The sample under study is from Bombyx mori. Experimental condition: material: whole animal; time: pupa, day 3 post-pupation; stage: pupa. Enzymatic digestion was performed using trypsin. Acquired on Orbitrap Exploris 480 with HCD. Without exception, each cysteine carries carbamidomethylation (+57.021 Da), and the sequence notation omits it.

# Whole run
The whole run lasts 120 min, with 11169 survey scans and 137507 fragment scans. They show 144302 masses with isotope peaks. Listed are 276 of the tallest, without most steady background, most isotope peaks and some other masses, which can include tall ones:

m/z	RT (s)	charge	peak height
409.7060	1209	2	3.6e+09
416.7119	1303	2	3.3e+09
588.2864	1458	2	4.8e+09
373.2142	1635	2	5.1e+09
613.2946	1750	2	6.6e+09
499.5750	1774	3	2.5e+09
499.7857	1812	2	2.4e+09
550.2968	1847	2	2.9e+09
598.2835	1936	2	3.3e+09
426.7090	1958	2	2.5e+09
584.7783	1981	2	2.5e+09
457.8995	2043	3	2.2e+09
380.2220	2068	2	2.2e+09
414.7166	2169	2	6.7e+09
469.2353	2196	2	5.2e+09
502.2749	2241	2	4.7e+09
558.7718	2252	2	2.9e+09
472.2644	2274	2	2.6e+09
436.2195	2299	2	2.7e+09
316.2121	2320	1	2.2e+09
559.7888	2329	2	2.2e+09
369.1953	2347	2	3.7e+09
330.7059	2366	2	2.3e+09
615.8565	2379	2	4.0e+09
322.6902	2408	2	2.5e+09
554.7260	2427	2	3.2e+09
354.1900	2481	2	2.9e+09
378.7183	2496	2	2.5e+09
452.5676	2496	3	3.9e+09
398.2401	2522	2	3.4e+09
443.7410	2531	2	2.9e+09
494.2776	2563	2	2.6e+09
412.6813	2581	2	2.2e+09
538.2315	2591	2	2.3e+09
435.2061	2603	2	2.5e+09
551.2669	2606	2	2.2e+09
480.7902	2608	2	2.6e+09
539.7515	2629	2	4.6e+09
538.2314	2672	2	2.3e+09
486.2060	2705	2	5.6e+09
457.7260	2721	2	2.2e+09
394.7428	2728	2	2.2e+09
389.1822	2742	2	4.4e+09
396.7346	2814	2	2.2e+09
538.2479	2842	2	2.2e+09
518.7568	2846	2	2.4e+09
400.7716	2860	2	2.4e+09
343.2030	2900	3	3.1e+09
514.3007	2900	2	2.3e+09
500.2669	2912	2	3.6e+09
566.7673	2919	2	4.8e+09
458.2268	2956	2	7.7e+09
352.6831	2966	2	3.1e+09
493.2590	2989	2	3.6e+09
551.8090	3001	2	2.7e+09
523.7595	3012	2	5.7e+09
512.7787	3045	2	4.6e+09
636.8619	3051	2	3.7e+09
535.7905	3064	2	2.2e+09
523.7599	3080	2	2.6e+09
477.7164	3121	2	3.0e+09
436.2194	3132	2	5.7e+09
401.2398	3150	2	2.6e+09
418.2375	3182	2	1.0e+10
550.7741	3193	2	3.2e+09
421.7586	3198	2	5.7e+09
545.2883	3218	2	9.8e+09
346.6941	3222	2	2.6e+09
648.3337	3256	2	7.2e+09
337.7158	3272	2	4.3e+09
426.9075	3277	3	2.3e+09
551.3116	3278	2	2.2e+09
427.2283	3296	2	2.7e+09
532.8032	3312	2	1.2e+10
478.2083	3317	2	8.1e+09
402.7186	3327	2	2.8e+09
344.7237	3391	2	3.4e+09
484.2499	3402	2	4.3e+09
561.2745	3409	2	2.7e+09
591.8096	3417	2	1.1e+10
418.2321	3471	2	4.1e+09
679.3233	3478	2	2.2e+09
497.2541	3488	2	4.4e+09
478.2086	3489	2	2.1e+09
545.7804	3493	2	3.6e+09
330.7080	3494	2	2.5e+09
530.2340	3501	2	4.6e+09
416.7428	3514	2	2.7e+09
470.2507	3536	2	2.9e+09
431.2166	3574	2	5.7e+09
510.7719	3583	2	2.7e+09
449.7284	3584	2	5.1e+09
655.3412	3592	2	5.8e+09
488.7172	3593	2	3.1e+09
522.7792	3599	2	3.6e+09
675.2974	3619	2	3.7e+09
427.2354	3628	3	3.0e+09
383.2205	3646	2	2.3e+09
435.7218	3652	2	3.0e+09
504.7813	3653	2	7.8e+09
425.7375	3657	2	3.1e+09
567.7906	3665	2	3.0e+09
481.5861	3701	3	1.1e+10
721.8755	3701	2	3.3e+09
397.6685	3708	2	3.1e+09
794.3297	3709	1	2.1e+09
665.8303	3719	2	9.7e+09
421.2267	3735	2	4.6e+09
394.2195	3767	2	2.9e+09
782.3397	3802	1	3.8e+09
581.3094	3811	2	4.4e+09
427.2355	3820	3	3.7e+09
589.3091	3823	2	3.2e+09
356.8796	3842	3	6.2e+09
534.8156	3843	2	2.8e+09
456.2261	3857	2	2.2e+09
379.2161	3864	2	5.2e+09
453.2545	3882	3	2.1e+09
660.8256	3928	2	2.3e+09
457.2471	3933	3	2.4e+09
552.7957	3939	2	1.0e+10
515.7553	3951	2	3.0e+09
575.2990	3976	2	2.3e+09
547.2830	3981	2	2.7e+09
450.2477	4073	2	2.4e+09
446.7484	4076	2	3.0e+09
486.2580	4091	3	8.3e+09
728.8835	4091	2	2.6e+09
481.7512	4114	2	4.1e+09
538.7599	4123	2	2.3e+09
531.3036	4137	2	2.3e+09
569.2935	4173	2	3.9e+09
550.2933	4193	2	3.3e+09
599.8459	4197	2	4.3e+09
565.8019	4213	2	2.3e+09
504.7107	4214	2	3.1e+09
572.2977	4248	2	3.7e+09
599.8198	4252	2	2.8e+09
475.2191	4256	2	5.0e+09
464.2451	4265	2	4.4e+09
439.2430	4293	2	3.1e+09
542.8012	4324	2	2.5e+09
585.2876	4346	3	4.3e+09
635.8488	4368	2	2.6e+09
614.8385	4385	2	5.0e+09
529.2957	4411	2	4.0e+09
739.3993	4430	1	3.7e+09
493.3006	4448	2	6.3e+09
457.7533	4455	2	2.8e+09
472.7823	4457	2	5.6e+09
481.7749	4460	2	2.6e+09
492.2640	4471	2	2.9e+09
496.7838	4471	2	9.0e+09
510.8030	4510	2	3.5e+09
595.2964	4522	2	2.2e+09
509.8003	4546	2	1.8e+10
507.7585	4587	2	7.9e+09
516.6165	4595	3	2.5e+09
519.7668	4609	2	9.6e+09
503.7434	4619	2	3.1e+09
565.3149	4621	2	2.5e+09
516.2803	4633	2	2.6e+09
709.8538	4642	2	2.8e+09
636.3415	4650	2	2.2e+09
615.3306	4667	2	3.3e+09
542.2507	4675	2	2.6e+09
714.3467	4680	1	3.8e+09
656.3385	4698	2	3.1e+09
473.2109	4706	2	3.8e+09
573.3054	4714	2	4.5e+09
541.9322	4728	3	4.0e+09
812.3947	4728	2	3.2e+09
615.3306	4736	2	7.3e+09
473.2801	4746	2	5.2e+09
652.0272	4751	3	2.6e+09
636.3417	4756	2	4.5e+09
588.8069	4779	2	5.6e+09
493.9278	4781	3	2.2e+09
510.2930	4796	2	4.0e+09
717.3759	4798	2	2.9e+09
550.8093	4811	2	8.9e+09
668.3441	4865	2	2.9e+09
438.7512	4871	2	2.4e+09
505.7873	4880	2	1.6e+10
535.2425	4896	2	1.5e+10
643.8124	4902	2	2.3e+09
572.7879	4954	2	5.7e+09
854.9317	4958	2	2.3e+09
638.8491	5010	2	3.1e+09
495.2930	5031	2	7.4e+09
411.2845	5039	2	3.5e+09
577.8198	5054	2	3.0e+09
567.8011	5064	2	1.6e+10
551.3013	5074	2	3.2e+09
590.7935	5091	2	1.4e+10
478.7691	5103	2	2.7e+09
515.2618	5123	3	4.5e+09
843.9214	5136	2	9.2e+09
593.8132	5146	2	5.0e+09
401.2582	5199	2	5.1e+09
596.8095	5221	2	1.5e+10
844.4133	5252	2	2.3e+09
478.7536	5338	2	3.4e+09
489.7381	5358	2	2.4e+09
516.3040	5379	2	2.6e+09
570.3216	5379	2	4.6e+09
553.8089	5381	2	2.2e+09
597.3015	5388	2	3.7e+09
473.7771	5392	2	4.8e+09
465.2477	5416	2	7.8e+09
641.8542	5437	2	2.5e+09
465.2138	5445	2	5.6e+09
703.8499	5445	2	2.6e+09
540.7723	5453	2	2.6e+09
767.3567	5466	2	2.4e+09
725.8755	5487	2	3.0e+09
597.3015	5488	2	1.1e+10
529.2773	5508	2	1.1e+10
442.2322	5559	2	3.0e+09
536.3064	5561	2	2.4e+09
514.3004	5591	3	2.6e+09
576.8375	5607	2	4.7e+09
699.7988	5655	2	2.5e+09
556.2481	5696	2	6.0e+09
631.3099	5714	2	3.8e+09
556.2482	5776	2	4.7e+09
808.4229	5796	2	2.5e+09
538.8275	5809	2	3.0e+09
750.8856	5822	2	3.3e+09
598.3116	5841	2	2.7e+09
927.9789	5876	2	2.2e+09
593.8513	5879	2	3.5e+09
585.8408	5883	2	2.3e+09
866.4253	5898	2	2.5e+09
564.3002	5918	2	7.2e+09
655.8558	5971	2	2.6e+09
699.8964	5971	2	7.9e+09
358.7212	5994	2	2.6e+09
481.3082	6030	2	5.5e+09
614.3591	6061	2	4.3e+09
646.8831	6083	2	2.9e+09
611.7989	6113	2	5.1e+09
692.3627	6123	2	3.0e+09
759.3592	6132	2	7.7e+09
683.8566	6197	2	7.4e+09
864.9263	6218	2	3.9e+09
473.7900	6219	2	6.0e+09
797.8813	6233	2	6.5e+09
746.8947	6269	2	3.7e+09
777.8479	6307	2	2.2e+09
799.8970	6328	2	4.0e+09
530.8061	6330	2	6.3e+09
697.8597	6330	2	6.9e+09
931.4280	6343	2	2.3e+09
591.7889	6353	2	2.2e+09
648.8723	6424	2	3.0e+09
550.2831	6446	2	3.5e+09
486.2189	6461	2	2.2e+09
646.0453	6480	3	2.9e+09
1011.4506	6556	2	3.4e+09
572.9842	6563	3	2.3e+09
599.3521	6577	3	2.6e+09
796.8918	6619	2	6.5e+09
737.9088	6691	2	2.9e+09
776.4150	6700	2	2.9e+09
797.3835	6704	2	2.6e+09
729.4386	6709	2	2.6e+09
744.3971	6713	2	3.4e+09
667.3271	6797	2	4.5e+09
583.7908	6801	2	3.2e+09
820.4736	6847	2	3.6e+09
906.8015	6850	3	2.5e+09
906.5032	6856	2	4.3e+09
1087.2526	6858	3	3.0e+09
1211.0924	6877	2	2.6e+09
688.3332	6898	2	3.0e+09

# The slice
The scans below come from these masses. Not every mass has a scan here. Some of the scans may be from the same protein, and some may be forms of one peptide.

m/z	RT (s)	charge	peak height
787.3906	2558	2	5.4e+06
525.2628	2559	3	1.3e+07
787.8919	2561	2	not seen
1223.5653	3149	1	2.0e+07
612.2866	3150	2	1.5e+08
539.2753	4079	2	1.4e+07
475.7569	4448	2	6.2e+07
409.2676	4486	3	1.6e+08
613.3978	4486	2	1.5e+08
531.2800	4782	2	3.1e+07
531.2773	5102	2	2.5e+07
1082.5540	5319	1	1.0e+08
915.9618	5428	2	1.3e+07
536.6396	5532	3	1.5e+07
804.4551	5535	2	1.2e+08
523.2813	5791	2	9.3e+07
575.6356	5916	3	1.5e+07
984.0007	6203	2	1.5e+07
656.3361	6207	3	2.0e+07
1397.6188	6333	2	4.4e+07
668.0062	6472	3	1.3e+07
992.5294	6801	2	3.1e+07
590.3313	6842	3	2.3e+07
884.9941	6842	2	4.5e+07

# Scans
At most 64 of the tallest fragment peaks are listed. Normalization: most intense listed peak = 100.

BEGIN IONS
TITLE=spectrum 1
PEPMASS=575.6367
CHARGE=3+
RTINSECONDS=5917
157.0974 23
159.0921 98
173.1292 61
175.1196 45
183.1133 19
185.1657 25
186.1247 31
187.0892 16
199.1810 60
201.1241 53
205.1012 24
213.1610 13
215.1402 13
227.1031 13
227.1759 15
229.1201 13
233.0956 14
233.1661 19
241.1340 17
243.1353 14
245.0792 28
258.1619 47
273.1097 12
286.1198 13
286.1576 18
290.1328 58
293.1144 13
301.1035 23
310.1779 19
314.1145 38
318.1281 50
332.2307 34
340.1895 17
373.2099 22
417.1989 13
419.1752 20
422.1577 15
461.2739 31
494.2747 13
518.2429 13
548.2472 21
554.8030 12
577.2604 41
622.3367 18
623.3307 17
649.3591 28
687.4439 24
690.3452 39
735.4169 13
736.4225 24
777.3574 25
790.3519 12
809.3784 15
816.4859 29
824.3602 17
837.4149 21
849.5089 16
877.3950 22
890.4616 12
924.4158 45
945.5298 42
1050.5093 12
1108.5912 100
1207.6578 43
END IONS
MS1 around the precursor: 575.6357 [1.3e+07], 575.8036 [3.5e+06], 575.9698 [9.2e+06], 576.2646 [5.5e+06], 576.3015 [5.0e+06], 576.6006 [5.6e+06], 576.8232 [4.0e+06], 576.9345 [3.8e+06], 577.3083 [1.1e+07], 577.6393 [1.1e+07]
First choice: VTMWVYEEIIEGKK (high)
Identified fragments:
  332.23 y3
  461.27 y4
  687.44 y6
  816.49 y7
  945.53 y8
  1108.59 y9
  554.80 y9(2+)
  1207.66 y10
  201.12 b2
  518.24 b4
  183.11 b2-H2O
  173.13 a2
  417.20 internal MWV
  419.18 internal TMW
  422.16 internal YEE
  159.09 imm(W)

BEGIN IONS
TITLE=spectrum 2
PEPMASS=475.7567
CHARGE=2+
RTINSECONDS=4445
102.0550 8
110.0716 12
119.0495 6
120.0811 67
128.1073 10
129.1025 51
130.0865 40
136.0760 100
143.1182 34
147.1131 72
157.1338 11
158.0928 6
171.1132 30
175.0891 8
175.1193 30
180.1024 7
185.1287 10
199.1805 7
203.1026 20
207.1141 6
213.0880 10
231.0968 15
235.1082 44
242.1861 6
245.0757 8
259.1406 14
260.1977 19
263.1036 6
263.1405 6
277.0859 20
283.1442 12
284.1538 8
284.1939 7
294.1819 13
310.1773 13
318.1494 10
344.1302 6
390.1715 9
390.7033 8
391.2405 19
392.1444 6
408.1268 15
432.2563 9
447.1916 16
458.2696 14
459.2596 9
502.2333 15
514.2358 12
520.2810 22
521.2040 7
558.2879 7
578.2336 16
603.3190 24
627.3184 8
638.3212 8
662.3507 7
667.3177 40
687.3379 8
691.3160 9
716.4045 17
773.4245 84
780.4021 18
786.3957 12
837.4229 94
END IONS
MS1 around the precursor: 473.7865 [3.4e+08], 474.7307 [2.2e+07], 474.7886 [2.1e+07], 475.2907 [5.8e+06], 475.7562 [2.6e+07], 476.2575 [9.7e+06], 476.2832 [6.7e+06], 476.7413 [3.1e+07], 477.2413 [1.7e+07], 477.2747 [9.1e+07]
First choice: LGLM[Oxidation]EMIK (high)
Identified fragments:
  147.11 y1
  260.20 y2
  391.24 y3
  520.28 y4
  667.32 y5
  780.40 y6
  390.70 y6(2+)
  837.42 y7
  171.11 b2
  284.19 b3
  691.32 b6
  129.10 y1-H2O
  130.09 y1-NH3
  242.19 y2-H2O
  603.32 y5-CH4SO
  716.40 y6-CH4SO
  773.42 y7-CH4SO
  627.32 b6-CH4SO
  786.40 b7-H2O
  143.12 a2
  318.15 internal GLM[Oxidation]
  390.17 internal LM[Oxidation]E
  408.13 internal M[Oxidation]EM
  447.19 internal GLM[Oxidation]E
  102.06 imm(E)

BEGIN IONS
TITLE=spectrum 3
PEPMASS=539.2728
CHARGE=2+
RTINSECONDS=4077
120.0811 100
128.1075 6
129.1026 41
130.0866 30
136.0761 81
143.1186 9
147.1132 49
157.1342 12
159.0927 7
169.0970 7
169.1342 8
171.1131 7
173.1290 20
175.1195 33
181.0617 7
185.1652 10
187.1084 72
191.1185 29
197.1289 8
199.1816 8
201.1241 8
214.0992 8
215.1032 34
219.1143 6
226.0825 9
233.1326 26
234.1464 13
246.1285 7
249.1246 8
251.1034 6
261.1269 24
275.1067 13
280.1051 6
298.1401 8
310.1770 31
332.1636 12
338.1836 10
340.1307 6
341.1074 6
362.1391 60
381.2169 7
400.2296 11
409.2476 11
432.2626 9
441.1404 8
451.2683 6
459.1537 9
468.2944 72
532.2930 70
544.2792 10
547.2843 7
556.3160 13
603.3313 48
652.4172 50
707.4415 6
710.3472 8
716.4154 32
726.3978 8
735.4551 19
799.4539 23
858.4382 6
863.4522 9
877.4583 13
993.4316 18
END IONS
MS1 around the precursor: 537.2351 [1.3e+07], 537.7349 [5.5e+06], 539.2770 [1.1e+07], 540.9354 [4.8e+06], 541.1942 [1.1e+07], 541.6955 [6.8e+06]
First choice: DVM[Oxidation]LAPLM[Oxidation]R (fairly high)
Identified fragments:
  175.12 y1
  532.29 y4
  603.33 y5
  716.42 y6
  863.45 y7
  215.10 b2
  362.14 b3
  468.29 y4-CH4SO
  652.42 y6-CH4SO
  799.45 y7-CH4SO
  298.14 b3-CH4SO
  187.11 a2
  332.16 internal M[Oxidation]LA

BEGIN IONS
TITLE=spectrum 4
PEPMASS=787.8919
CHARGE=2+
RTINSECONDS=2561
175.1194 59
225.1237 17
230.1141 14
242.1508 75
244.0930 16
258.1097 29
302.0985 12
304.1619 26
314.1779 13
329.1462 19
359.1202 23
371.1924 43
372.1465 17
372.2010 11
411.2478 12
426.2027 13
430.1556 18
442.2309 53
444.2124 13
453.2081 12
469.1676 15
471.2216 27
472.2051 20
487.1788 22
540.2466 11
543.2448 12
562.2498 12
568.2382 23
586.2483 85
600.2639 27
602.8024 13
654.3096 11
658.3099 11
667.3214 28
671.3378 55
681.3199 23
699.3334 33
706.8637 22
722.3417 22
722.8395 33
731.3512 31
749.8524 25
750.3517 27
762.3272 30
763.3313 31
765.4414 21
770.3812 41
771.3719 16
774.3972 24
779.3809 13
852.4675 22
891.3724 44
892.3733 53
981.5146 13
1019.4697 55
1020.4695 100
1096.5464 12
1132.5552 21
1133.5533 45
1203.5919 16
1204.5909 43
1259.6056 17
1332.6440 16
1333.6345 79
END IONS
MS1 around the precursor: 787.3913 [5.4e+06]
First choice: IQEAIKEAEEEER picked at isotope +1 (high)
Identified fragments:
  175.12 y1
  304.16 y2
  562.25 y4
  762.33 y6
  891.37 y7
  1019.47 y8
  1132.56 y9
  1203.59 y10
  1332.64 y11
  242.15 b2
  371.19 b3
  442.23 b4
  658.31 y11-NH3(2+)
  722.34 y12-NH3(2+)
  225.12 b2-NH3
  329.15 internal QEA
  722.84 y12-NH3(2+) M+1
  763.33 y6 M+1
  892.37 y7 M+1
  1020.47 y8 M+1
  1133.55 y9 M+1
  1204.59 y10 M+1

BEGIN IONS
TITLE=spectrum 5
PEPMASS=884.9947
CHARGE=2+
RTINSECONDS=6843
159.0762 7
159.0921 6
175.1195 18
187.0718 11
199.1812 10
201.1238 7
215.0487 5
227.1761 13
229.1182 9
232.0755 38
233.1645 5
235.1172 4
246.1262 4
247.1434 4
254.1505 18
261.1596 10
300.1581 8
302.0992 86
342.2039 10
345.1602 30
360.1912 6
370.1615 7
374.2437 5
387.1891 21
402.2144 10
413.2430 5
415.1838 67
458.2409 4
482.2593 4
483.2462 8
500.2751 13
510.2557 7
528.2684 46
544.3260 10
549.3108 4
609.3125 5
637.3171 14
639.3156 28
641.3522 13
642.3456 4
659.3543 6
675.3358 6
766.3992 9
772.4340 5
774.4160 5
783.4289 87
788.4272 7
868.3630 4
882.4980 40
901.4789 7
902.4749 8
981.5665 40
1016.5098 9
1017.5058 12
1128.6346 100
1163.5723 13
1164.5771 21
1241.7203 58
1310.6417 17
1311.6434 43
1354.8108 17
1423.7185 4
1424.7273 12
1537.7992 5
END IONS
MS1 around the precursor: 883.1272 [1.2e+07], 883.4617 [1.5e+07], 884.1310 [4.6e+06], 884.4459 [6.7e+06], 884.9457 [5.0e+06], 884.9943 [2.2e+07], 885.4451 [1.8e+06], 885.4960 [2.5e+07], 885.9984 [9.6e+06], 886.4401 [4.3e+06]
First choice: DADLLIFVVPHQFVR (high)
Identified fragments:
  175.12 y1
  549.31 y4
  783.43 y6
  882.50 y7
  981.57 y8
  1128.63 y9
  1241.72 y10
  1354.81 y11
  187.07 b2
  302.10 b3
  415.18 b4
  528.27 b5
  641.35 b6
  788.43 b7
  766.40 y6-NH3
  510.26 b5-H2O
  159.08 a2
  387.19 a4
  500.28 a5
  199.18 internal LL-CO
  201.12 internal DL-CO
  227.18 internal LL
  229.12 internal DL
  233.16 internal IF-CO
  247.14 internal FV
  261.16 internal IF
  300.16 internal ADL
  342.20 internal DLL
  374.24 internal LIF
  413.24 internal ADLL
  609.31 internal PHQFV

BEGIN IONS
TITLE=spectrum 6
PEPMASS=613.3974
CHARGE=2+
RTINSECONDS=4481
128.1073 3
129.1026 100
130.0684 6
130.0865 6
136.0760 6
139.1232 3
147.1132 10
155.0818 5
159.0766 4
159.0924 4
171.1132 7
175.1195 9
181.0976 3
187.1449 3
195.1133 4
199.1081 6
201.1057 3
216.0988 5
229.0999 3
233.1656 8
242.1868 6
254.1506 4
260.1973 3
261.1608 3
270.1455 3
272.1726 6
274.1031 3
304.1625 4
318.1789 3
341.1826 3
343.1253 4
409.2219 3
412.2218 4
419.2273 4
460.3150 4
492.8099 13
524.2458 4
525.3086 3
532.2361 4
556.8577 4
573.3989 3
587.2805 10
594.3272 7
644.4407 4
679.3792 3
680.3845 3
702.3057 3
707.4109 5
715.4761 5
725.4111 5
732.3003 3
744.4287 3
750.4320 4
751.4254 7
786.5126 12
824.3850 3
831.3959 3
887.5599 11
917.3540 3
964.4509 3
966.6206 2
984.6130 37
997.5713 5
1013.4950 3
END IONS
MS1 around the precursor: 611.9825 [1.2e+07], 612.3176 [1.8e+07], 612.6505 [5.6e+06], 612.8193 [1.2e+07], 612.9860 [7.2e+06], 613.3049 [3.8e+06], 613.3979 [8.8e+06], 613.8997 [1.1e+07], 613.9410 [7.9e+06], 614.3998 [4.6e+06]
First choice: IKPTAAALSLIK (high)
Identified fragments:
  147.11 y1
  260.20 y2
  460.32 y4
  573.40 y5
  644.44 y6
  715.48 y7
  786.51 y8
  887.56 y9
  984.61 y10
  492.81 y10(2+)
  556.86 y11(2+)
  242.19 b2
  129.10 y1-H2O
  130.09 y1-NH3
  270.15 internal PTA
  341.18 internal PTAA
  412.22 internal PTAAA
  525.31 internal PTAAAL
Further peaks fit a co-eluting peptide: TGDSIAFLTNGK (2+), giving b2 159.08, b3 274.10, y3 318.18, y4 419.23, y6 679.38

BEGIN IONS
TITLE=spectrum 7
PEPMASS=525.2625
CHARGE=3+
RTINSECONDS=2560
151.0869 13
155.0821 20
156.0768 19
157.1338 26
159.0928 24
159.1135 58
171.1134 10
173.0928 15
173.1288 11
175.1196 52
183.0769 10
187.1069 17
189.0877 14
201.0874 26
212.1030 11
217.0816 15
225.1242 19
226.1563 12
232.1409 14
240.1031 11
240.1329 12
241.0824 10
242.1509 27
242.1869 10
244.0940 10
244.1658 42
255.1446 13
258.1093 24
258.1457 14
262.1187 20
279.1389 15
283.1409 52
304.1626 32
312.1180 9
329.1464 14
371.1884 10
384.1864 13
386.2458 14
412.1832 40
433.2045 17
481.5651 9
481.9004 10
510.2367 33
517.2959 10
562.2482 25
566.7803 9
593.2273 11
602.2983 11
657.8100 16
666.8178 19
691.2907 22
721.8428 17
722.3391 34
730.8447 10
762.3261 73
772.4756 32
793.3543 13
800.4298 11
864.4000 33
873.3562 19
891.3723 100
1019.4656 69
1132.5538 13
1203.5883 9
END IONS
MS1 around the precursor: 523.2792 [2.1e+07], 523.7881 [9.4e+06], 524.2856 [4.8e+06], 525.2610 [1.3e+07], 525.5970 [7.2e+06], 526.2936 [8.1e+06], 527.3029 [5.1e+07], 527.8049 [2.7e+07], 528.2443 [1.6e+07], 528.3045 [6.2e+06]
First choice: IQEAIKEAEEEER (high)
Identified fragments:
  175.12 y1
  304.16 y2
  433.20 y3
  562.25 y4
  691.29 y5
  762.33 y6
  891.37 y7
  1019.47 y8
  510.24 y8(2+)
  1132.55 y9
  566.78 y9(2+)
  1203.59 y10
  602.30 y10(2+)
  666.82 y11(2+)
  730.84 y12(2+)
  242.15 b2
  873.36 y7-H2O
  657.81 y11-H2O(2+)
  721.84 y12-H2O(2+)
  722.34 y12-NH3(2+)
  225.12 b2-NH3
  173.09 internal EA-CO
  183.08 internal EA-H2O
  201.09 internal EA
  240.13 internal KE-H2O
  242.19 internal IK
  258.11 internal QE
  258.15 internal KE
  329.15 internal QEA

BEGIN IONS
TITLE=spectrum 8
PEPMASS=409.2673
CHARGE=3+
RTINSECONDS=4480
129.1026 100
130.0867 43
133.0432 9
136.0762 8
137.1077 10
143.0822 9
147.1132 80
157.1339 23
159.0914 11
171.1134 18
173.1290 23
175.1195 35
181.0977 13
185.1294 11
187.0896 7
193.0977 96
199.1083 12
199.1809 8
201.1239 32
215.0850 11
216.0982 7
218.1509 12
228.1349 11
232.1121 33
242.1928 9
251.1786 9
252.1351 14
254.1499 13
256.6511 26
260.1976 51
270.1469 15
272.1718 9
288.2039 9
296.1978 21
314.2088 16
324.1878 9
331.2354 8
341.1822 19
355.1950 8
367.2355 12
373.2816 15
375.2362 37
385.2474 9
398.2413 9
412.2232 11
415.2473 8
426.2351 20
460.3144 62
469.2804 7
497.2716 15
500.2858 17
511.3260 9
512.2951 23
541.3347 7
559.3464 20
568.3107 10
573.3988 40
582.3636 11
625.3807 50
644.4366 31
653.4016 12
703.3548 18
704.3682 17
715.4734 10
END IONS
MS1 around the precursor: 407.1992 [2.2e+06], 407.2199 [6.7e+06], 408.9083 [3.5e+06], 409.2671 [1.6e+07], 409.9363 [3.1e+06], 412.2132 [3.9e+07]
Same neutral mass as scan 6, at another charge and at about the same time. The peaks in common include that scan's y1, y2, y4, y5, y6 and y7.
First choice: IKPTAAALSLIK (high)
Identified fragments:
  147.11 y1
  260.20 y2
  373.28 y3
  460.31 y4
  573.40 y5
  644.44 y6
  715.47 y7
  511.33 b5
  582.36 b6
  653.40 b7
  129.10 y1-H2O
  130.09 y1-NH3
  314.21 y6-NH3(2+)
  385.25 y8-NH3(2+)
  375.24 b8-NH3(2+)
  252.14 internal PTA-H2O
  270.15 internal PTA
  341.18 internal PTAA
  398.24 internal KPTA
  412.22 internal PTAAA

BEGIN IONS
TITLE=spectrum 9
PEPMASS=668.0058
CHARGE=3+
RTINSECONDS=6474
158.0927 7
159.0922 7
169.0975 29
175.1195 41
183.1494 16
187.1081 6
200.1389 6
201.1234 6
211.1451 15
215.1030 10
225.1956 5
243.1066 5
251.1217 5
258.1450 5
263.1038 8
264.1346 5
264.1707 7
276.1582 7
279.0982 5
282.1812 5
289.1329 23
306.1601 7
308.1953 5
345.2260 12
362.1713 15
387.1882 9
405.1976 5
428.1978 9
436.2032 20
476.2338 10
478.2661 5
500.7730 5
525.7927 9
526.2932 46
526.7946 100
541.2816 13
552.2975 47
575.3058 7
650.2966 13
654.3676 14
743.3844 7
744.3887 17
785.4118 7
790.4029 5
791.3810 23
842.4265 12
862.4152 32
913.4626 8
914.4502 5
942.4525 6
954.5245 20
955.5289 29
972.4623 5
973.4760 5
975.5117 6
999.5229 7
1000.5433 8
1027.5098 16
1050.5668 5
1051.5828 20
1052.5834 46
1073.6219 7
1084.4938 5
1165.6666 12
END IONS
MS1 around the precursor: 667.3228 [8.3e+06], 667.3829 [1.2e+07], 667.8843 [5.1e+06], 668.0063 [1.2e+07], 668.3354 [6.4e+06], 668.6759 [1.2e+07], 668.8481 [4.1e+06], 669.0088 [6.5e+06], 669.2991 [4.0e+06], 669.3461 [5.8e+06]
First choice: IPCAVLMGANIASEVAEEK (high)
Identified fragments:
  276.16 y2
  405.20 y3
  476.23 y4
  575.31 y5
  791.38 y7
  862.42 y8
  975.51 y9
  211.15 b2
  541.28 b5
  654.37 b6
  785.41 b7
  842.43 b8
  913.46 b9
  1027.51 b10
  258.15 y2-H2O
  387.19 y3-H2O
  183.15 a2
  428.20 internal PCAV

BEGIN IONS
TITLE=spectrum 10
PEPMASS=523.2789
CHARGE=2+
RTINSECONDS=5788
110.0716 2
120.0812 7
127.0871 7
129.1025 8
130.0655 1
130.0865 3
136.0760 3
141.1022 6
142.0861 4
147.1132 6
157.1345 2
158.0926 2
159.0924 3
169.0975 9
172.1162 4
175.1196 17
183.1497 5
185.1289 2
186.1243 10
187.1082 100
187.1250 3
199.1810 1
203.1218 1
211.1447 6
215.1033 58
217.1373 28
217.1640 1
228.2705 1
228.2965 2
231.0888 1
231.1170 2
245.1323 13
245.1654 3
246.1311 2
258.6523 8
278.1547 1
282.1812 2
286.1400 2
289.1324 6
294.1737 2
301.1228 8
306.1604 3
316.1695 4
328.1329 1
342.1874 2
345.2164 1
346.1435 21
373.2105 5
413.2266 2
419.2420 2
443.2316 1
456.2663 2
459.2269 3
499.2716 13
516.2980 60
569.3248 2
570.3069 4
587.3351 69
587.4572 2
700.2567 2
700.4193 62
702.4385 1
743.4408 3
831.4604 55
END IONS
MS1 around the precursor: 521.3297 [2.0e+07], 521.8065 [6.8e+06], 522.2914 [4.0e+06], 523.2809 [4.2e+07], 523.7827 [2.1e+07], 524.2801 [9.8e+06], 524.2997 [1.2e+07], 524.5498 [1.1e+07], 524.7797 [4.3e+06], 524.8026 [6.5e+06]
Compared with scan 3, the neutral mass is about 31.99 Da lighter. Shared peaks include that scan's b2 and y1. Shifted by that mass: that scan's y7 to 831.46.
First choice: DVMLAPLMR (high)
Identified fragments:
  175.12 y1
  306.16 y2
  419.24 y3
  516.30 y4
  258.65 y4(2+)
  587.34 y5
  294.17 y5(2+)
  700.42 y6
  831.46 y7
  215.10 b2
  346.14 b3
  459.23 b4
  158.09 y1-NH3
  289.13 y2-NH3
  499.27 y4-NH3
  570.31 y5-NH3
  328.13 b3-H2O
  187.11 a2
  141.10 internal AP-CO
  157.13 internal LA-CO
  169.10 internal AP
  183.15 internal PL-CO
  185.13 internal LA
  203.12 internal VM-CO
  211.14 internal PL
  217.14 internal ML-CO
  231.12 internal VM
  245.13 internal ML
  282.18 internal LAP
  316.17 internal MLA
  342.19 internal PLM

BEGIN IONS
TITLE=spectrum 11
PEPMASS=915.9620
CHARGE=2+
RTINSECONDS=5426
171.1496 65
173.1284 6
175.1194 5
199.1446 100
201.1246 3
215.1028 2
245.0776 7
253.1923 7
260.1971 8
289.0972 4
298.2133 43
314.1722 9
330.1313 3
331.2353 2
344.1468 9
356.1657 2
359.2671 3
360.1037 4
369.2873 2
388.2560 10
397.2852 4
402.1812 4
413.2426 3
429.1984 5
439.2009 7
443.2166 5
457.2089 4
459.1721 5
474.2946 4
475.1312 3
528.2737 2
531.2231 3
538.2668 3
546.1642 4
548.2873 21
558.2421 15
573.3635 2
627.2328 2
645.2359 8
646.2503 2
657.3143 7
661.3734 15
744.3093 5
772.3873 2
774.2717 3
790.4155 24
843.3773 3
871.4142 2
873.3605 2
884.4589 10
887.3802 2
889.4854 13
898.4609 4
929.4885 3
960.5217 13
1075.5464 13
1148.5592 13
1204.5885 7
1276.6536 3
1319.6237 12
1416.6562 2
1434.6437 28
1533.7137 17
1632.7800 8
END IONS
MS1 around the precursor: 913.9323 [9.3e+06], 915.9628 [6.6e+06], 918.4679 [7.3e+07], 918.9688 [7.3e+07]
First choice: VVVVDDEDAVEICGALK (high)
Identified fragments:
  260.20 y2
  331.24 y3
  388.26 y4
  548.29 y5
  661.37 y6
  790.42 y7
  889.49 y8
  960.52 y9
  1075.55 y10
  1204.59 y11
  1319.62 y12
  1434.64 y13
  1533.71 y14
  1632.78 y15
  199.14 b2
  298.21 b3
  397.29 b4
  871.41 b8
  171.15 a2
  369.29 a4
  215.10 internal VD
  245.08 internal DE
  289.10 internal CGA
  314.17 internal VVD
  330.13 internal VDD
  360.10 internal DDE
  402.18 internal ICGA
  413.24 internal VVVD
  429.20 internal VVDD
  459.17 internal VDDE
  475.13 internal DDED

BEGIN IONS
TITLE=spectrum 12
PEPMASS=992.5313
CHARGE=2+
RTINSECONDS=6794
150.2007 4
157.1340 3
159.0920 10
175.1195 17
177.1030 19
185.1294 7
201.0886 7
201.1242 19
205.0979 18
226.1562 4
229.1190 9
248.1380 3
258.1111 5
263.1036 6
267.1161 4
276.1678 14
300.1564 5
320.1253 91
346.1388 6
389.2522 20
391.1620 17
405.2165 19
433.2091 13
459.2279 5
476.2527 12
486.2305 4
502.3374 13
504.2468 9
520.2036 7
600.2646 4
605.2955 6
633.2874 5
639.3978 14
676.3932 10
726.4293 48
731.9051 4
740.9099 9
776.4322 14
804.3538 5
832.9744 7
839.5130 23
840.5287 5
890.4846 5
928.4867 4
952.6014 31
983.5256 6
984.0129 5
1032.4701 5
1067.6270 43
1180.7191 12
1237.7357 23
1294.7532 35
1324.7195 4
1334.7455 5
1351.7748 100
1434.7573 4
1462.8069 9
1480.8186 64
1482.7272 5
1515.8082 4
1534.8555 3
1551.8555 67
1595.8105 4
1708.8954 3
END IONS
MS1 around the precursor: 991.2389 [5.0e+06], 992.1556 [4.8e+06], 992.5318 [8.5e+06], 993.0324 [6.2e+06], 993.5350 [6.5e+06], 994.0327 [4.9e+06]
First choice: GFDIAEGGGIDLISHIITR (high)
Identified fragments:
  175.12 y1
  276.17 y2
  389.25 y3
  502.34 y4
  639.40 y5
  726.43 y6
  839.51 y7
  952.60 y8
  1067.63 y9
  1180.72 y10
  1237.74 y11
  1294.75 y12
  1351.77 y13
  676.39 y13(2+)
  1480.82 y14
  740.91 y14(2+)
  1551.86 y15
  776.43 y15(2+)
  832.97 y16(2+)
  890.48 y17(2+)
  205.10 b2
  320.13 b3
  433.21 b4
  504.25 b5
  633.29 b6
  804.35 b9
  1032.47 b11
  1482.73 b15
  1595.81 b16
  1708.90 b17
  1334.75 y13-NH3
  1462.81 y14-H2O
  731.91 y14-H2O(2+)
  177.10 a2
  405.22 a4
  476.25 a5
  605.30 a6
  983.53 precursor-H2O(2+)
  984.01 precursor-NH3(2+)
  157.13 internal IA-CO
  185.13 internal IA
  201.09 internal AE
  201.12 internal IS
  229.12 internal DI
  258.11 internal AEG
  263.10 internal FD
  300.16 internal DIA

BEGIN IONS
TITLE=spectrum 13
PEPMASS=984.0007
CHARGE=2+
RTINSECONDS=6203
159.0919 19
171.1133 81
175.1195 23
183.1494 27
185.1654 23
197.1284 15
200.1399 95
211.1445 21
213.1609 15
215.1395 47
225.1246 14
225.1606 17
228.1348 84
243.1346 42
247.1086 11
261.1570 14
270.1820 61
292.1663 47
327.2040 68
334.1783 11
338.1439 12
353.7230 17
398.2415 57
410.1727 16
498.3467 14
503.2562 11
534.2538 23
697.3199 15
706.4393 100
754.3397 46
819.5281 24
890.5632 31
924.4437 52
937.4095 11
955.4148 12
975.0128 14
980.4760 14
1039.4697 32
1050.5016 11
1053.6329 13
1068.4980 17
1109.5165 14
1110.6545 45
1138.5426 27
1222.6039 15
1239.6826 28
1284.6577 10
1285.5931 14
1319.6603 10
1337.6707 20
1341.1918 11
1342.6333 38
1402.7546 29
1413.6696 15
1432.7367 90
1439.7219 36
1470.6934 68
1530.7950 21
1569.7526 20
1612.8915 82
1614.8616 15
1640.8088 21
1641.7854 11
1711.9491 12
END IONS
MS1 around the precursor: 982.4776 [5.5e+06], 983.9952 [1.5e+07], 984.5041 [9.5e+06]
First choice: NIVAVGAGFVDGLGYGDNTK (high)
Identified fragments:
  534.25 y5
  697.32 y6
  754.34 y7
  924.44 y9
  1039.47 y10
  1138.54 y11
  1342.63 y13
  1413.67 y14
  1470.69 y15
  1569.75 y16
  1640.81 y17
  228.13 b2
  327.20 b3
  398.24 b4
  200.14 a2
  270.18 internal VAV
  334.18 internal LGY

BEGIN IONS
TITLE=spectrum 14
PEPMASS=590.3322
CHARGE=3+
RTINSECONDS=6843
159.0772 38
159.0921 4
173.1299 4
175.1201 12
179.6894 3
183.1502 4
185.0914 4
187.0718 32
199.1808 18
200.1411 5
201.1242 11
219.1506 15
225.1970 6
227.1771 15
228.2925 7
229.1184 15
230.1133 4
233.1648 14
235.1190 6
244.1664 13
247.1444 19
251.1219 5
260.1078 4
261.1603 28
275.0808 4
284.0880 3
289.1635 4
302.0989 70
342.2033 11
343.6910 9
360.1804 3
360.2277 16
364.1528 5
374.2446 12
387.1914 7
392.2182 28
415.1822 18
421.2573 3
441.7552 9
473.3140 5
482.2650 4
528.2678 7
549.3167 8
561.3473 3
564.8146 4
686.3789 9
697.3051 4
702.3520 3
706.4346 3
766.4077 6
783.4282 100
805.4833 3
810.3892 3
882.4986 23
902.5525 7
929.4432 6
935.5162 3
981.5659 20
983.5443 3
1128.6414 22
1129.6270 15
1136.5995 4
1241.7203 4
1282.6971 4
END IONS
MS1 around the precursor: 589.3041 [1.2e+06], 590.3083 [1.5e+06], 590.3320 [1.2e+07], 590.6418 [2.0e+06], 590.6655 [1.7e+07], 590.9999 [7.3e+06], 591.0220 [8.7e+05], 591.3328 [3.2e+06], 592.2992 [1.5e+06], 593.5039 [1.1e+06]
The same neutral mass as scan 5, in a different charge state and at about the same time. Shared peaks include scan 5's b5, y1, y4, y6, y7, y8, y9 and y10.
First choice: DADLLIFVVPHQFVR (high)
Identified fragments:
  175.12 y1
  421.26 y3
  549.32 y4
  686.38 y5
  343.69 y5(2+)
  783.43 y6
  392.22 y6(2+)
  882.50 y7
  441.76 y7(2+)
  981.57 y8
  1128.64 y9
  1241.72 y10
  187.07 b2
  302.10 b3
  415.18 b4
  528.27 b5
  766.41 y6-NH3
  284.09 b3-H2O
  159.08 a2
  387.19 a4
  199.18 internal LL-CO
  201.12 internal DL-CO
  219.15 internal FV-CO
  227.18 internal LL
  229.12 internal DL
  233.16 internal IF-CO
  235.12 internal PH
  247.14 internal FV
  261.16 internal IF
  342.20 internal DLL
  360.23 internal IFV
  374.24 internal LIF
  473.31 internal LIFV

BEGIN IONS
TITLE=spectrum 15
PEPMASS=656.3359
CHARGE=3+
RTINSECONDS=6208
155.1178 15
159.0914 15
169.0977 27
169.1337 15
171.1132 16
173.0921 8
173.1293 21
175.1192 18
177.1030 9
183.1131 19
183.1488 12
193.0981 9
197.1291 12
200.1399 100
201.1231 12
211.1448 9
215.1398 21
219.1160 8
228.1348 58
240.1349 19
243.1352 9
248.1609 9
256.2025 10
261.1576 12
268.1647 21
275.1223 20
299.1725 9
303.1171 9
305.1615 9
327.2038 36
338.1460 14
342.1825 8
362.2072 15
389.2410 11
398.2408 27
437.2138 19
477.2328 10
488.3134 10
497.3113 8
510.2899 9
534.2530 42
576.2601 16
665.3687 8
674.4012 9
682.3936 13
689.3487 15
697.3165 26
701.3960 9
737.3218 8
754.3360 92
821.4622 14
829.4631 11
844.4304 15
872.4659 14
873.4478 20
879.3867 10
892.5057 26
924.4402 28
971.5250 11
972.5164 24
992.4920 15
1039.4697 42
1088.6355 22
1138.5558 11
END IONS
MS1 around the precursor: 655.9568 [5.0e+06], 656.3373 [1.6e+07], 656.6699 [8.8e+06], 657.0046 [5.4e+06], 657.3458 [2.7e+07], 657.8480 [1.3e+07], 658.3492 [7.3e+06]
The same neutral mass as scan 13, in a different charge state and at about the same time. Recurring here: that scan's b3, b4, y5, y6, y7, y9, y10 and y11.
First choice: NIVAVGAGFVDGLGYGDNTK (high)
Identified fragments:
  248.16 y2
  362.21 y3
  477.23 y4
  534.25 y5
  697.32 y6
  754.34 y7
  924.44 y9
  1039.47 y10
  1138.56 y11
  228.13 b2
  327.20 b3
  398.24 b4
  497.31 b5
  682.39 b8
  829.46 b9
  173.09 y3-NH3(2+)
  737.32 y7-NH3
  665.37 b8-NH3
  200.14 a2
  171.11 internal VA
  299.17 internal AVGA

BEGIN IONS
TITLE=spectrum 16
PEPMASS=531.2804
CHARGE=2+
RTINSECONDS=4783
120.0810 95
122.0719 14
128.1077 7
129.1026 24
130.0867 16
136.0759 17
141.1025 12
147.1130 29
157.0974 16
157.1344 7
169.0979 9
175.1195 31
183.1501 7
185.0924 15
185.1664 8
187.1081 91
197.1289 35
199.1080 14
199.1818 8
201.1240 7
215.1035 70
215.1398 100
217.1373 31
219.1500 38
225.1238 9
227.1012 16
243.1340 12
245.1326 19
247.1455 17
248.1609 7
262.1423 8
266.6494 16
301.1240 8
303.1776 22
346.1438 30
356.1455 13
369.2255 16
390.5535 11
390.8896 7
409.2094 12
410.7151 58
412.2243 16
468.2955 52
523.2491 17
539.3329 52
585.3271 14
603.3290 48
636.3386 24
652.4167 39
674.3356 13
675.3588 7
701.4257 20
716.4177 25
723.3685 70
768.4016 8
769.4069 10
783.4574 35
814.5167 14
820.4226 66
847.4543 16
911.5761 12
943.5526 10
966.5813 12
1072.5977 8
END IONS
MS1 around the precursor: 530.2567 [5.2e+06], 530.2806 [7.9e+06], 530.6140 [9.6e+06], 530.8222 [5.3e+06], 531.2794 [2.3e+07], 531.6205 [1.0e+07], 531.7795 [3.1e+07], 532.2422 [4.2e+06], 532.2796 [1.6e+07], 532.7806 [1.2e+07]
Compared with scan 3, this peptide measures about 15.98 Da lighter. The peaks in common include that scan's b2, y1, y5 and y6. Moved by the same mass: scan 3's y7 to 847.45.
First choice: DVMLAPLM[Oxidation]R (high)
Identified fragments:
  175.12 y1
  266.65 y4(2+)
  603.33 y5
  716.42 y6
  847.45 y7
  215.10 b2
  346.14 b3
  468.30 y4-CH4SO
  539.33 y5-CH4SO
  652.42 y6-CH4SO
  783.46 y7-CH4SO
  187.11 a2

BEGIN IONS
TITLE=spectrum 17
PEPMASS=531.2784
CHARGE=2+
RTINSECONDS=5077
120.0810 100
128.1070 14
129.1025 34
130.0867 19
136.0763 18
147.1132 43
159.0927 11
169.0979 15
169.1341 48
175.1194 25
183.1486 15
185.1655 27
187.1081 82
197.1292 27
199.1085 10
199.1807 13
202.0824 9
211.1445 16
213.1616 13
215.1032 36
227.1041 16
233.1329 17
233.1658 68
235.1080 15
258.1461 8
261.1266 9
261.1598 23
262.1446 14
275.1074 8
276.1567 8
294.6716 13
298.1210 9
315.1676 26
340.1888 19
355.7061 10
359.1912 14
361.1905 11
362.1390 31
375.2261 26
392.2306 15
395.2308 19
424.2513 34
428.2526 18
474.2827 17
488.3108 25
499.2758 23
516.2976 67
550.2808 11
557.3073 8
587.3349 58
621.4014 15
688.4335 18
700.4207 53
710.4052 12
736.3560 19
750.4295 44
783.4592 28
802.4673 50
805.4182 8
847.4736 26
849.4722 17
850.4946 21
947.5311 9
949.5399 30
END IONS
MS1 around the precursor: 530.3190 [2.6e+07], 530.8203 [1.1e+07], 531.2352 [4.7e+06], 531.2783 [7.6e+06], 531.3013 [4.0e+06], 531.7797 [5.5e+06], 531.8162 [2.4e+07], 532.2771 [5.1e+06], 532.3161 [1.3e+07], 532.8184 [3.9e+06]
Compared with scan 3, this peptide measures about 15.99 Da lighter. The peaks in common include scan 3's b2, b3 and y1. Shifted by that mass: scan 3's y4 to 516.30, y5 to 587.33, y6 to 700.42.
First choice: DVM[Oxidation]LAPLMR (high)
Identified fragments:
  175.12 y1
  516.30 y4
  587.33 y5
  700.42 y6
  215.10 b2
  362.14 b3
  499.28 y4-NH3
  783.46 y7-CH4SO
  187.11 a2
Further peaks fit a co-eluting peptide: IFNSIILDK (2+), giving y1 147.11, b2 261.16, y3 375.23, y4 488.31, y7 802.47, y8 949.54

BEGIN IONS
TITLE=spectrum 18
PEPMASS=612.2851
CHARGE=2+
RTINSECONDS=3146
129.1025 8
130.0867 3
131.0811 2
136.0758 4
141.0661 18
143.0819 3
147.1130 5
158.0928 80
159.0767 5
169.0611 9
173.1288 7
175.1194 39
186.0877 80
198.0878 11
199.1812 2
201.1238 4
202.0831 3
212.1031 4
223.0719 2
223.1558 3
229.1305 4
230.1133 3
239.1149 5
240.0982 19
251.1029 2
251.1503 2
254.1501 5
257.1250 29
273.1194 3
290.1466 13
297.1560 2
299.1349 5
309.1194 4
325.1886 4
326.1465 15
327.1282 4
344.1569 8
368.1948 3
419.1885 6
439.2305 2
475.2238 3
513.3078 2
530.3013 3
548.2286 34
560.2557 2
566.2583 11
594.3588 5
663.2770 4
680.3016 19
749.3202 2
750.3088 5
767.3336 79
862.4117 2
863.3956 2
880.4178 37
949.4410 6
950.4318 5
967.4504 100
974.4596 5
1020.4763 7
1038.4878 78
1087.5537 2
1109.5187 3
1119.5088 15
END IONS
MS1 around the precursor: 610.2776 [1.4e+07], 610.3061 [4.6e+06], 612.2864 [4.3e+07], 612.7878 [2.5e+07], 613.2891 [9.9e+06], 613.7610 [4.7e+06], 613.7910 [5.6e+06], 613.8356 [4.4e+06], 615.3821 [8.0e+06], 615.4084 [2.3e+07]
First choice: NAASLSNFEDR (high)
Identified fragments:
  175.12 y1
  290.15 y2
  419.19 y3
  566.26 y4
  680.30 y5
  767.33 y6
  880.42 y7
  967.45 y8
  1038.49 y9
  1109.52 y10
  186.09 b2
  257.13 b3
  344.16 b4
  273.12 y2-NH3
  663.28 y5-NH3
  749.32 y6-H2O
  750.31 y6-NH3
  862.41 y7-H2O
  863.40 y7-NH3
  949.44 y8-H2O
  950.43 y8-NH3
  475.22 y8-H2O(2+)
  1020.48 y9-H2O
  169.06 b2-NH3
  239.11 b3-H2O
  240.10 b3-NH3
  326.15 b4-H2O
  327.13 b4-NH3
  439.23 b5-H2O
  158.09 a2
  229.13 a3
  131.08 internal AS-CO
  141.07 internal AS-H2O
  143.08 internal AA
  159.08 internal AS
  173.13 internal SL-CO
  201.12 internal SL
  202.08 internal SN
  212.10 internal AAS-H2O
  230.11 internal AAS

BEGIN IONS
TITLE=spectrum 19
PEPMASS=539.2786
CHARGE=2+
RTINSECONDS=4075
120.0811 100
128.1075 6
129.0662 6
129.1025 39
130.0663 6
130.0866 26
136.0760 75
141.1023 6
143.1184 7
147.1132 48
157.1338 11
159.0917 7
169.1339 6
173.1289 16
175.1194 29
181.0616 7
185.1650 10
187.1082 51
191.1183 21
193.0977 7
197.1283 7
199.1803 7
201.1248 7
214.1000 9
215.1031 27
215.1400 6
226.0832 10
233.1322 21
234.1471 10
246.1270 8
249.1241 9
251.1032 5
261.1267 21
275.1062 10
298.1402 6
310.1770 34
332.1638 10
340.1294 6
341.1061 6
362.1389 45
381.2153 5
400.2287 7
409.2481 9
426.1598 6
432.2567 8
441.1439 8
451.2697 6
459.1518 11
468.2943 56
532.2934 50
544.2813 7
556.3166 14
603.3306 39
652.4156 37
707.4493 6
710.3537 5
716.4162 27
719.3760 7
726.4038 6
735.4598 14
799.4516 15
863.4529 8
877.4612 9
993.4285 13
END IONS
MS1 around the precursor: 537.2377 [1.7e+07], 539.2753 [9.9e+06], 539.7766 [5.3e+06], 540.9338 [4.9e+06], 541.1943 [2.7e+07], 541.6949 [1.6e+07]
Same precursor as scan 3 and at about the same time. Shared peaks include that scan's b2, b3, y1, y4, y5, y6 and y7.
First choice: DVM[Oxidation]LAPLM[Oxidation]R (high)
Identified fragments:
  175.12 y1
  532.29 y4
  603.33 y5
  716.42 y6
  863.45 y7
  215.10 b2
  362.14 b3
  468.29 y4-CH4SO
  652.42 y6-CH4SO
  799.45 y7-CH4SO
  298.14 b3-CH4SO
  187.11 a2
  332.16 internal M[Oxidation]LA

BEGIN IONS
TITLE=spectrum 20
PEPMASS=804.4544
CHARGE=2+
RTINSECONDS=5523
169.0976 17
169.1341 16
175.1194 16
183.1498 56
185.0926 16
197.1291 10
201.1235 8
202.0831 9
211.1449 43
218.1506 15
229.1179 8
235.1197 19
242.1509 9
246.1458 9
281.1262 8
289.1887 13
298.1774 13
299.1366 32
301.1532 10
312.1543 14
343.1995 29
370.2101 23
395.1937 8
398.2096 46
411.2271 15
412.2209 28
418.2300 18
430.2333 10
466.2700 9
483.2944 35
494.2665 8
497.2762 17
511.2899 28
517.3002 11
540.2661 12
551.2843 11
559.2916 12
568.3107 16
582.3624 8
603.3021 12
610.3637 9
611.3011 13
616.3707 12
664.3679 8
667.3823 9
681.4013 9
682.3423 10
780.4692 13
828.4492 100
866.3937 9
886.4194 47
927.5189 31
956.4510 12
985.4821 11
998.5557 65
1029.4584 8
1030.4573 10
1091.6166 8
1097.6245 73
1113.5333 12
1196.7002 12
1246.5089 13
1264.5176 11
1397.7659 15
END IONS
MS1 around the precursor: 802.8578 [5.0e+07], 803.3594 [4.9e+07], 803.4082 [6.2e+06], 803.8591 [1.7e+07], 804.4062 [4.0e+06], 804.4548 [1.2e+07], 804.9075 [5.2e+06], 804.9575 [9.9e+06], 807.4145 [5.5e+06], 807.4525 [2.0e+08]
First choice: LPSNVVAVPDVVEAAK (high)
Identified fragments:
  218.15 y2
  289.19 y3
  418.23 y4
  517.30 y5
  616.37 y6
  828.45 y8
  927.52 y9
  998.56 y10
  1097.62 y11
  1196.70 y12
  1397.77 y14
  211.14 b2
  298.18 b3
  412.22 b4
  511.29 b5
  610.36 b6
  681.40 b7
  780.47 b8
  1091.62 b11
  201.12 y2-NH3
  395.19 b4-NH3
  494.27 b5-NH3
  664.37 b7-NH3
  183.15 a2
  483.29 a5
  582.36 a6
  169.13 internal VP-CO
  185.09 internal PS
  197.13 internal VP
  202.08 internal SN
  229.12 internal VE
  281.13 internal PSN-H2O
  299.14 internal PSN
  301.15 internal SNV
  312.15 internal VPD
  411.23 internal VPDV
  497.28 internal PSNVV
  540.27 internal PDVVE
  568.31 internal PSNVVA

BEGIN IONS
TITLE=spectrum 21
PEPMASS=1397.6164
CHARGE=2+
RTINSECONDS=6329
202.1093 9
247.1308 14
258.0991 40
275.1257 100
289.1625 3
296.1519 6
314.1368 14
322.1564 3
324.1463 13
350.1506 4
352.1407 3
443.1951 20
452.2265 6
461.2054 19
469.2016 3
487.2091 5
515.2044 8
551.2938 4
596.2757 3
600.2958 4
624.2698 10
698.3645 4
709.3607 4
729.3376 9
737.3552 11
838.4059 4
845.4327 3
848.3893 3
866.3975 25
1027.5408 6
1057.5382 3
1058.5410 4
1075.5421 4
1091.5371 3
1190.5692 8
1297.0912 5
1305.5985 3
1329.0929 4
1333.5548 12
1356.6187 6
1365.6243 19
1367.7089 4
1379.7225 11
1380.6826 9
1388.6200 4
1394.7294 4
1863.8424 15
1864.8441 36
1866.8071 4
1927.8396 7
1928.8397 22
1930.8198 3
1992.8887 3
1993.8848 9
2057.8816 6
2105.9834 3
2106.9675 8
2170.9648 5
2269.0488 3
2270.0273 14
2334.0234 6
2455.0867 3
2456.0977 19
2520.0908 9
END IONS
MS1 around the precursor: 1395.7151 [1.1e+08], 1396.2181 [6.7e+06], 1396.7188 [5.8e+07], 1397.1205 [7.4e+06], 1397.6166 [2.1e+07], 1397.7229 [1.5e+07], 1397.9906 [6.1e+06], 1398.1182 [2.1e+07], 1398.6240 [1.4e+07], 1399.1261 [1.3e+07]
First choice: unknown

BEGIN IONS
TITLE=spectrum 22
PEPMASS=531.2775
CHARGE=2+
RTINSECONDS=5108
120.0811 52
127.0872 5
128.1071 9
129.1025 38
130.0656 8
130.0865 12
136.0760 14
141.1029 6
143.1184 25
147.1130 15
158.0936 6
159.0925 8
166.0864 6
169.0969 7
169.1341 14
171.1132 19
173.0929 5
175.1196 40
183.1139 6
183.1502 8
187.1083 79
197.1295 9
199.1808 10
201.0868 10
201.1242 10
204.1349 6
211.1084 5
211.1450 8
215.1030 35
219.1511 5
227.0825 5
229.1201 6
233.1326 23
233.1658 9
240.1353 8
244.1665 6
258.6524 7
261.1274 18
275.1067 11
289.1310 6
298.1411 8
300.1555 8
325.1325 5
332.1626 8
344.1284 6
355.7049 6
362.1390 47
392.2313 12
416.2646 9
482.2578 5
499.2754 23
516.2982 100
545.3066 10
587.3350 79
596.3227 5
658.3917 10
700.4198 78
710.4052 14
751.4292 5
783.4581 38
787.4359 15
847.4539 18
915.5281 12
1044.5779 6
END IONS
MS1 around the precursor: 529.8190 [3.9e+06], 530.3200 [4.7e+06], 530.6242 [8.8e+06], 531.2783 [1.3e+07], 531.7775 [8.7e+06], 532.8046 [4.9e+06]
Same precursor as scan 17. The peaks in common include that scan's b2, b3, y1, y4, y5 and y6.
First choice: DVM[Oxidation]LAPLMR (high)
Identified fragments:
  175.12 y1
  516.30 y4
  258.65 y4(2+)
  587.34 y5
  700.42 y6
  847.45 y7
  215.10 b2
  362.14 b3
  158.09 y1-NH3
  289.13 y2-NH3
  499.28 y4-NH3
  783.46 y7-CH4SO
  298.14 b3-CH4SO
  344.13 b3-H2O
  187.11 a2
  141.10 internal AP-CO
  169.10 internal AP
  183.15 internal PL-CO
  211.15 internal PL
  233.13 internal M[Oxidation]L-CO
  261.13 internal M[Oxidation]L
  332.16 internal M[Oxidation]LA

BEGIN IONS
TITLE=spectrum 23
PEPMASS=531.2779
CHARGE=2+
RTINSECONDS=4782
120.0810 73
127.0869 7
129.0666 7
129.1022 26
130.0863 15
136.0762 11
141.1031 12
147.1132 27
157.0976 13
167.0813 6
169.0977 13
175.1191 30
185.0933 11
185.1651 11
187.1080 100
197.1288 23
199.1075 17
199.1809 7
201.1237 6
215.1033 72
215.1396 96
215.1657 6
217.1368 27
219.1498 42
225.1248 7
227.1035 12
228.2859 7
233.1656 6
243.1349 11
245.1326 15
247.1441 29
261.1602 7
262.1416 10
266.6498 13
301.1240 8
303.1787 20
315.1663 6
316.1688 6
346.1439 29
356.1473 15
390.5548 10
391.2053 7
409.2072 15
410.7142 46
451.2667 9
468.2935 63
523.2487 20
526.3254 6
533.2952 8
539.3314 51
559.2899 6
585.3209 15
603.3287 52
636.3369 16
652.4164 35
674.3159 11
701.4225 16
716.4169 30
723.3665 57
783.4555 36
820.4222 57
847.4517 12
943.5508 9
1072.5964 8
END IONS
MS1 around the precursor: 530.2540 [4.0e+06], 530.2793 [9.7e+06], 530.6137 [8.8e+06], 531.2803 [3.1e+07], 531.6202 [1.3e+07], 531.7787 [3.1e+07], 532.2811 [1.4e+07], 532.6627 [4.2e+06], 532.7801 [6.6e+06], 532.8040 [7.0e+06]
The same precursor as scan 22, but 5 min earlier. A modification may sit on another residue here, which would move the fragments between the two sites. The peaks in common include scan 22's b2, y1 and y7.
First choice: DVMLAPLM[Oxidation]R (high)
Identified fragments:
  175.12 y1
  266.65 y4(2+)
  603.33 y5
  716.42 y6
  847.45 y7
  215.10 b2
  346.14 b3
  468.29 y4-CH4SO
  539.33 y5-CH4SO
  652.42 y6-CH4SO
  783.46 y7-CH4SO
  187.11 a2
  316.17 internal MLA

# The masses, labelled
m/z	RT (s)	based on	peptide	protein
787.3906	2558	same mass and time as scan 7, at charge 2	IQEAIKEAEEEER	CDC37
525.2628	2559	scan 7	IQEAIKEAEEEER	CDC37
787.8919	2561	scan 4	IQEAIKEAEEEER picked at isotope +1	CDC37
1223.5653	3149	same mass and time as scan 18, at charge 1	NAASLSNFEDR	Glycerol-3-phosphate dehydrogenase [NAD(+)] (A0A8R2HLH5)
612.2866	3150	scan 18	NAASLSNFEDR	Glycerol-3-phosphate dehydrogenase [NAD(+)] (A0A8R2HLH5)
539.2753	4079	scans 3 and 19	DVM[Oxidation]LAPLM[Oxidation]R	Glycerol-3-phosphate dehydrogenase [NAD(+)] (A0A8R2HLH5)
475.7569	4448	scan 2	LGLM[Oxidation]EMIK	Glycerol-3-phosphate dehydrogenase [NAD(+)] (A0A8R2HLH5)
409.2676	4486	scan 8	IKPTAAALSLIK	Glycerol-3-phosphate dehydrogenase [NAD(+)] (A0A8R2HLH5)
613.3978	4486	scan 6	IKPTAAALSLIK	Glycerol-3-phosphate dehydrogenase [NAD(+)] (A0A8R2HLH5)
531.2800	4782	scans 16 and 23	DVMLAPLM[Oxidation]R	Glycerol-3-phosphate dehydrogenase [NAD(+)] (A0A8R2HLH5)
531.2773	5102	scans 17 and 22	DVM[Oxidation]LAPLMR	Glycerol-3-phosphate dehydrogenase [NAD(+)] (A0A8R2HLH5)
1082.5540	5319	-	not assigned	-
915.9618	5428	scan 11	VVVVDDEDAVEICGALK	Glycerol-3-phosphate dehydrogenase [NAD(+)] (A0A8R2HLH5)
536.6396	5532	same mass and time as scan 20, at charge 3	LPSNVVAVPDVVEAAK	Glycerol-3-phosphate dehydrogenase [NAD(+)] (A0A8R2HLH5)
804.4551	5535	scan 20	LPSNVVAVPDVVEAAK	Glycerol-3-phosphate dehydrogenase [NAD(+)] (A0A8R2HLH5)
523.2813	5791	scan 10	DVMLAPLMR	Glycerol-3-phosphate dehydrogenase [NAD(+)] (A0A8R2HLH5)
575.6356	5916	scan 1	VTMWVYEEIIEGKK	Glycerol-3-phosphate dehydrogenase [NAD(+)] (A0A8R2HLH5)
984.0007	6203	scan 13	NIVAVGAGFVDGLGYGDNTK	Glycerol-3-phosphate dehydrogenase [NAD(+)] (A0A8R2HLH5)
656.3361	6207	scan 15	NIVAVGAGFVDGLGYGDNTK	Glycerol-3-phosphate dehydrogenase [NAD(+)] (A0A8R2HLH5)
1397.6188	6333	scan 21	not assigned	-
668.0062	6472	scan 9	IPCAVLMGANIASEVAEEK	Glycerol-3-phosphate dehydrogenase [NAD(+)] (A0A8R2HLH5)
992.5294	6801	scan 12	GFDIAEGGGIDLISHIITR	Glycerol-3-phosphate dehydrogenase [NAD(+)] (A0A8R2HLH5)
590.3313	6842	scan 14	DADLLIFVVPHQFVR	Glycerol-3-phosphate dehydrogenase [NAD(+)] (A0A8R2HLH5)
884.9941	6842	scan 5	DADLLIFVVPHQFVR	Glycerol-3-phosphate dehydrogenase [NAD(+)] (A0A8R2HLH5)

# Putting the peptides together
- Scans 1, 2, 3, 5, 6, 8, 9, 10, 11, 12, 13, 14, 15, 16, 17, 18, 19, 20, 22 and 23: 11 peptides of Glycerol-3-phosphate dehydrogenase [NAD(+)] (692517, A0A8R2HLH5). These scans cover residues 29-53, 73-103, 113-143, 147-165, 175-183, 193-229 and 235-242 of its 365 residues.